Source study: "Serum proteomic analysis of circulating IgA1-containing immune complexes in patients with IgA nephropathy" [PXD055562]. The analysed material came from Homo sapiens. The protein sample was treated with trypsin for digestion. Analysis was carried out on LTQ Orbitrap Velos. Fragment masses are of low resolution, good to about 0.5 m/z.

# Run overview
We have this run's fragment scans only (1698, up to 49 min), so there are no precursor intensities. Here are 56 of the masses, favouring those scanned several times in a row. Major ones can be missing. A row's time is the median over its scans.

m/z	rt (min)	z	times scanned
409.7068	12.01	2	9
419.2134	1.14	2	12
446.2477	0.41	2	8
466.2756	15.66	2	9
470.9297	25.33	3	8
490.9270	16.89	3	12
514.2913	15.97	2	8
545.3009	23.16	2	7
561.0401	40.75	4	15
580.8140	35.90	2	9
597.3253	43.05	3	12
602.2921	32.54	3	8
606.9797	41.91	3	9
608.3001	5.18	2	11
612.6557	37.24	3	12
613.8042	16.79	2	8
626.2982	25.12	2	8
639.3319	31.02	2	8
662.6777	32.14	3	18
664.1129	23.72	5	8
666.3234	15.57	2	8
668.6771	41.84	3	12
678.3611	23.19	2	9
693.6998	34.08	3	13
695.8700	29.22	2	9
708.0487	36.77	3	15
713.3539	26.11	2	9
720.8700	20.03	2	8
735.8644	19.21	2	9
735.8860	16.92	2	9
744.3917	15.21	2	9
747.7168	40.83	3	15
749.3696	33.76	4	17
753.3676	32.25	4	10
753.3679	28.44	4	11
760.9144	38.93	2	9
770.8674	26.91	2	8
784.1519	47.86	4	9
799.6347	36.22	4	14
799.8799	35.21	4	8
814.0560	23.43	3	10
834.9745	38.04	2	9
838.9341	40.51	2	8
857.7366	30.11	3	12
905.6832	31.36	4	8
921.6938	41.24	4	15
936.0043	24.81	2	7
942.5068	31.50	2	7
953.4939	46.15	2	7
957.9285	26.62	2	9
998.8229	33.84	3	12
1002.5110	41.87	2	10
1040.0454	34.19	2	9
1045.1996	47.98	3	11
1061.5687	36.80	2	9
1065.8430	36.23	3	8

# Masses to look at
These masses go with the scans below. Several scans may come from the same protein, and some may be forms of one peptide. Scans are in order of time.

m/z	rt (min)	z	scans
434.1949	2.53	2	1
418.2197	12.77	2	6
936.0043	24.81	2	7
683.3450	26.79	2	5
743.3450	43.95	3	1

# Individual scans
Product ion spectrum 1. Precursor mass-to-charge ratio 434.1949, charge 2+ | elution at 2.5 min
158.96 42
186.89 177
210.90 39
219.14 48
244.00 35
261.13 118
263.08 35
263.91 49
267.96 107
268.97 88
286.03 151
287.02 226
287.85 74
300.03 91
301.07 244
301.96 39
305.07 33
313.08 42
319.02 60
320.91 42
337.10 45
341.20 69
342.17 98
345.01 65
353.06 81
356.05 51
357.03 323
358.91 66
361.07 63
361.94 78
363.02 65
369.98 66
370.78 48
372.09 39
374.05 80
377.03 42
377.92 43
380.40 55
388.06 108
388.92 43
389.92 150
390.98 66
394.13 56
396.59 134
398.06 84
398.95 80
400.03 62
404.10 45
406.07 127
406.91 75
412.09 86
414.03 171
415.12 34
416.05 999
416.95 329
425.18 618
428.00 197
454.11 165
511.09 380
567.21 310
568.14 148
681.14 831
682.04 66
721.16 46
Top candidate: unknown

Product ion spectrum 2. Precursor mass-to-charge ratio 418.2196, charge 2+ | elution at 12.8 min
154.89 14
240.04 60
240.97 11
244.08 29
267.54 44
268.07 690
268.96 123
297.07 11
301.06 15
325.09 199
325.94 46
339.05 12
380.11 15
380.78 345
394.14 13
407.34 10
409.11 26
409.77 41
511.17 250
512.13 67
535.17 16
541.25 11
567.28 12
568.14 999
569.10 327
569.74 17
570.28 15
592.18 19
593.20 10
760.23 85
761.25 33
Top candidate: unknown

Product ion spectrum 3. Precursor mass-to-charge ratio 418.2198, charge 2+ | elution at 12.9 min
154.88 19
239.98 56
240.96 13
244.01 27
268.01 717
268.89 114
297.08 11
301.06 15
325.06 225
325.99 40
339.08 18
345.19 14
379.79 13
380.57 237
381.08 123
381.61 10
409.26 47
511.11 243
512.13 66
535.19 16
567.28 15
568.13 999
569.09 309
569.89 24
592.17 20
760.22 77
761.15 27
Top candidate: no peptide assigned

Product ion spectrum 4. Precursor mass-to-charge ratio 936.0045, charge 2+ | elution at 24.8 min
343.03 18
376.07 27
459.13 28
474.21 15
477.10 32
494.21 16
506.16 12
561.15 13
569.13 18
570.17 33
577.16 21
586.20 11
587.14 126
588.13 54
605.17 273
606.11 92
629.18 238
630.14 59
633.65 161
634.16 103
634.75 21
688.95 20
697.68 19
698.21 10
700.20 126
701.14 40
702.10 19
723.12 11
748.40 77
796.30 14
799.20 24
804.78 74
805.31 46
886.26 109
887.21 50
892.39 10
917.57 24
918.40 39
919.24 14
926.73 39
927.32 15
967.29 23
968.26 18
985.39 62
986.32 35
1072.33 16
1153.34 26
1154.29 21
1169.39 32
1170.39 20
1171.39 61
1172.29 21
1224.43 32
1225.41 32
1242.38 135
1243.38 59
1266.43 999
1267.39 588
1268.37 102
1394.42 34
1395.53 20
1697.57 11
Top candidate: unassigned

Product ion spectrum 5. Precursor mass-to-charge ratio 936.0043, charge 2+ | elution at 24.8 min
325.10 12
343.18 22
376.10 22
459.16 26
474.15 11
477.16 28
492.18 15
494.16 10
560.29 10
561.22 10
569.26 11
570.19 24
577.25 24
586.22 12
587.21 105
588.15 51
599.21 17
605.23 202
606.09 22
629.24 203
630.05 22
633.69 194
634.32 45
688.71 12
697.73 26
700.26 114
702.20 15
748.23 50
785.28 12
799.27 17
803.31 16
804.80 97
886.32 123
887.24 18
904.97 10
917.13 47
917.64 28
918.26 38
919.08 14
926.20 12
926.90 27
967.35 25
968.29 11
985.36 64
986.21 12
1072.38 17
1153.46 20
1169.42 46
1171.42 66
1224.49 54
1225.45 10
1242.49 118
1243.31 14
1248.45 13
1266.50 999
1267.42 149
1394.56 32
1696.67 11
Top candidate: TSASLTIRPM[Oxidation]PAHFIGR
Estimated confidence: tentative, 40%
Could also be: none
Matched peaks:
325.10 12 ?
343.18 22 ?
376.10 22 ?
459.16 26 ?
474.15 11 ?
477.16 28 ?
492.18 15 y4
494.16 10 ?
560.29 10 ?
561.22 10 ?
569.26 11 ?
570.19 24 ?
577.25 24 ?
586.22 12 ?
587.21 105 ?
588.15 51 ?
599.21 17 ?
605.23 202 ?
606.09 22 ?
629.24 203 y5
630.05 22 y5 M+1
633.69 194 ?
634.32 45 ?
688.71 12 ?
697.73 26 ?
700.26 114 y6
702.20 15 ?
748.23 50 ?
785.28 12 ?
799.27 17 ?
803.31 16 ?
804.80 97 ?
886.32 123 ?
887.24 18 ?
904.97 10 ?
917.13 47 ?
917.64 28 ?
918.26 38 ?
919.08 14 ?
926.20 12 ?
926.90 27 p-H2O²⁺
967.35 25 ?
968.29 11 ?
985.36 64 ?
986.21 12 ?
1072.38 17 ?
1153.46 20 b11-H2O
1169.42 46 ?
1171.42 66 b11
1224.49 54 b12-H2O
1225.45 10 ?
1242.49 118 b12
1243.31 14 b12 M+1
1248.45 13 ?
1266.50 999 ?
1267.42 149 ?
1394.56 32 y12-NH3
1696.67 11 ?

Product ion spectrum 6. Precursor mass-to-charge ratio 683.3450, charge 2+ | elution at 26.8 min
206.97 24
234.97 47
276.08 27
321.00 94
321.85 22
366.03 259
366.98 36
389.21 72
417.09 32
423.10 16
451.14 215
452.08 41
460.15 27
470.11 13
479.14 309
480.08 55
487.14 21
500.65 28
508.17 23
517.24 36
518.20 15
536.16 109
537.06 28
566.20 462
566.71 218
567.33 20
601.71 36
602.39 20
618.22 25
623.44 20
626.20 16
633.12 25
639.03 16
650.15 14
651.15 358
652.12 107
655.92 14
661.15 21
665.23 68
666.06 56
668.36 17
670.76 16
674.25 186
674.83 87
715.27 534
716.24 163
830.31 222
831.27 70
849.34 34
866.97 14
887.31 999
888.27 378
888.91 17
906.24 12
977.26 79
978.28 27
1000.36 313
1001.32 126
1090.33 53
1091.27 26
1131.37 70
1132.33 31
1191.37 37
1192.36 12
Top candidate: unidentified

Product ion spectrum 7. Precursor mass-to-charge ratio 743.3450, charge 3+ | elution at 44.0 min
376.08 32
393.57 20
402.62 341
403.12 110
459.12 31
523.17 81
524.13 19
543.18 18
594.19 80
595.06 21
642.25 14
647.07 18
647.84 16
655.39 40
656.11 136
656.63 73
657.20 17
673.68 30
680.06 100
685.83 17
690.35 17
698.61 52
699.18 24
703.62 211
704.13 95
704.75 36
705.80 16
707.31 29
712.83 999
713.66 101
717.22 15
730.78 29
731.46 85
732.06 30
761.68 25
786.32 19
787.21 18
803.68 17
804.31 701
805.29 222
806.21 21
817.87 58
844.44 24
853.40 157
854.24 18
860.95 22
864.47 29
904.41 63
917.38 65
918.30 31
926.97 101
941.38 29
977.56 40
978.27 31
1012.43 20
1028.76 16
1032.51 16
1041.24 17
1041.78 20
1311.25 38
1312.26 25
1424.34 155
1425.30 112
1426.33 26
Top candidate: no confident match

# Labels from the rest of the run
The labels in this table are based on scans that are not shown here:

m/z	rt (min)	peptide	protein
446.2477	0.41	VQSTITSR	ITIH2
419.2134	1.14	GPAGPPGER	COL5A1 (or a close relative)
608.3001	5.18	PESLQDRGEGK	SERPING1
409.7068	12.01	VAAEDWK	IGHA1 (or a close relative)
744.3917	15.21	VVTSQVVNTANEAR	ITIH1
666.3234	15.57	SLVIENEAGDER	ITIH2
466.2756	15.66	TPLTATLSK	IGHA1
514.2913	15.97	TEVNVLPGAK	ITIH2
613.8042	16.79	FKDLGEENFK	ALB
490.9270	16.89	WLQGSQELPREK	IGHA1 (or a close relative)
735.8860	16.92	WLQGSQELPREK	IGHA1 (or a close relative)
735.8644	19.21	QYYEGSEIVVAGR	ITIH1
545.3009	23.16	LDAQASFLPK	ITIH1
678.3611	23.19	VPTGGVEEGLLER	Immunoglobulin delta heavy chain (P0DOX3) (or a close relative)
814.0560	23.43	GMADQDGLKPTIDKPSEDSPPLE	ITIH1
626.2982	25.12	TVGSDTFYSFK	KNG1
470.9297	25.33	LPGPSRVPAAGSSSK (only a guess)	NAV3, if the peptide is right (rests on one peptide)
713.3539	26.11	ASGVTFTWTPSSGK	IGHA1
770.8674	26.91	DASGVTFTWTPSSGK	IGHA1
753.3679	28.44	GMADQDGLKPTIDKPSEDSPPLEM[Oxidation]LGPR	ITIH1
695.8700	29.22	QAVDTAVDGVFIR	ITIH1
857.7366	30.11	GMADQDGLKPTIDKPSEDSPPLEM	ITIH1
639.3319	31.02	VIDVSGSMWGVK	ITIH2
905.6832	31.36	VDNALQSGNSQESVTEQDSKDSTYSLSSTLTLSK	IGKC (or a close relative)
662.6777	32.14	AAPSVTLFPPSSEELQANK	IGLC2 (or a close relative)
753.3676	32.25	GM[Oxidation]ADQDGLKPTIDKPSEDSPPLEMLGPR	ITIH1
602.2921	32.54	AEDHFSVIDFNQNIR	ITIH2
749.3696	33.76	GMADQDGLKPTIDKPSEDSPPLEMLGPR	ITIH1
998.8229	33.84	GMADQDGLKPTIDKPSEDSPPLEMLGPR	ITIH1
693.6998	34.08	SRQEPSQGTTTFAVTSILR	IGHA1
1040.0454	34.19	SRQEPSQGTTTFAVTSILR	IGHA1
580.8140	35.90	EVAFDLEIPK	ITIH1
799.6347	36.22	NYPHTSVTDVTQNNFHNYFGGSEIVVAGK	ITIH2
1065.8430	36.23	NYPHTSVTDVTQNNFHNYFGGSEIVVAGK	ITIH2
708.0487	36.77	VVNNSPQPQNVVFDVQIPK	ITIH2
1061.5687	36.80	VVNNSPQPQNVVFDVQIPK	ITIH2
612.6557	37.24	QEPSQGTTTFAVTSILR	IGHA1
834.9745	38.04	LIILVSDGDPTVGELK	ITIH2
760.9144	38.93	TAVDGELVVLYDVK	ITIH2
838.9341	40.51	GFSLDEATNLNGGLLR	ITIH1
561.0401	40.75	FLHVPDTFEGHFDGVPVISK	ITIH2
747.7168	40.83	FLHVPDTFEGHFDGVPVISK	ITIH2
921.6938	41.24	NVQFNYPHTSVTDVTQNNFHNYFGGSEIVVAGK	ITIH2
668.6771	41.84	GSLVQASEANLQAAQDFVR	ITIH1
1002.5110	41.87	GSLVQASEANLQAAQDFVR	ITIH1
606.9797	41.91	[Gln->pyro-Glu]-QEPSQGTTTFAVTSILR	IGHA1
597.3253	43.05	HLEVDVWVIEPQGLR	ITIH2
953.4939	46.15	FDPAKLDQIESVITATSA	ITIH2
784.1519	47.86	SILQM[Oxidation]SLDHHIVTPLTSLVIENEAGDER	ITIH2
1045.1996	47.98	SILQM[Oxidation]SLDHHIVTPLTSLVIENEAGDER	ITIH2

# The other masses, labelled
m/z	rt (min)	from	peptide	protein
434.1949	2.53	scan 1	unlabelled	-
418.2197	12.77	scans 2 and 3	unlabelled	-
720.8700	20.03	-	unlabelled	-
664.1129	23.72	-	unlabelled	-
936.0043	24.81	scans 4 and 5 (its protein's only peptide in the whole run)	TSASLTIRPM[Oxidation]PAHFIGR (only a guess)	OBSCN, if the peptide is right (rests on one peptide)
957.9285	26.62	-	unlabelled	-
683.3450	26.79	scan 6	unlabelled	-
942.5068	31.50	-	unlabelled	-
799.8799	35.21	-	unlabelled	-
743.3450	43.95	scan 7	unlabelled	-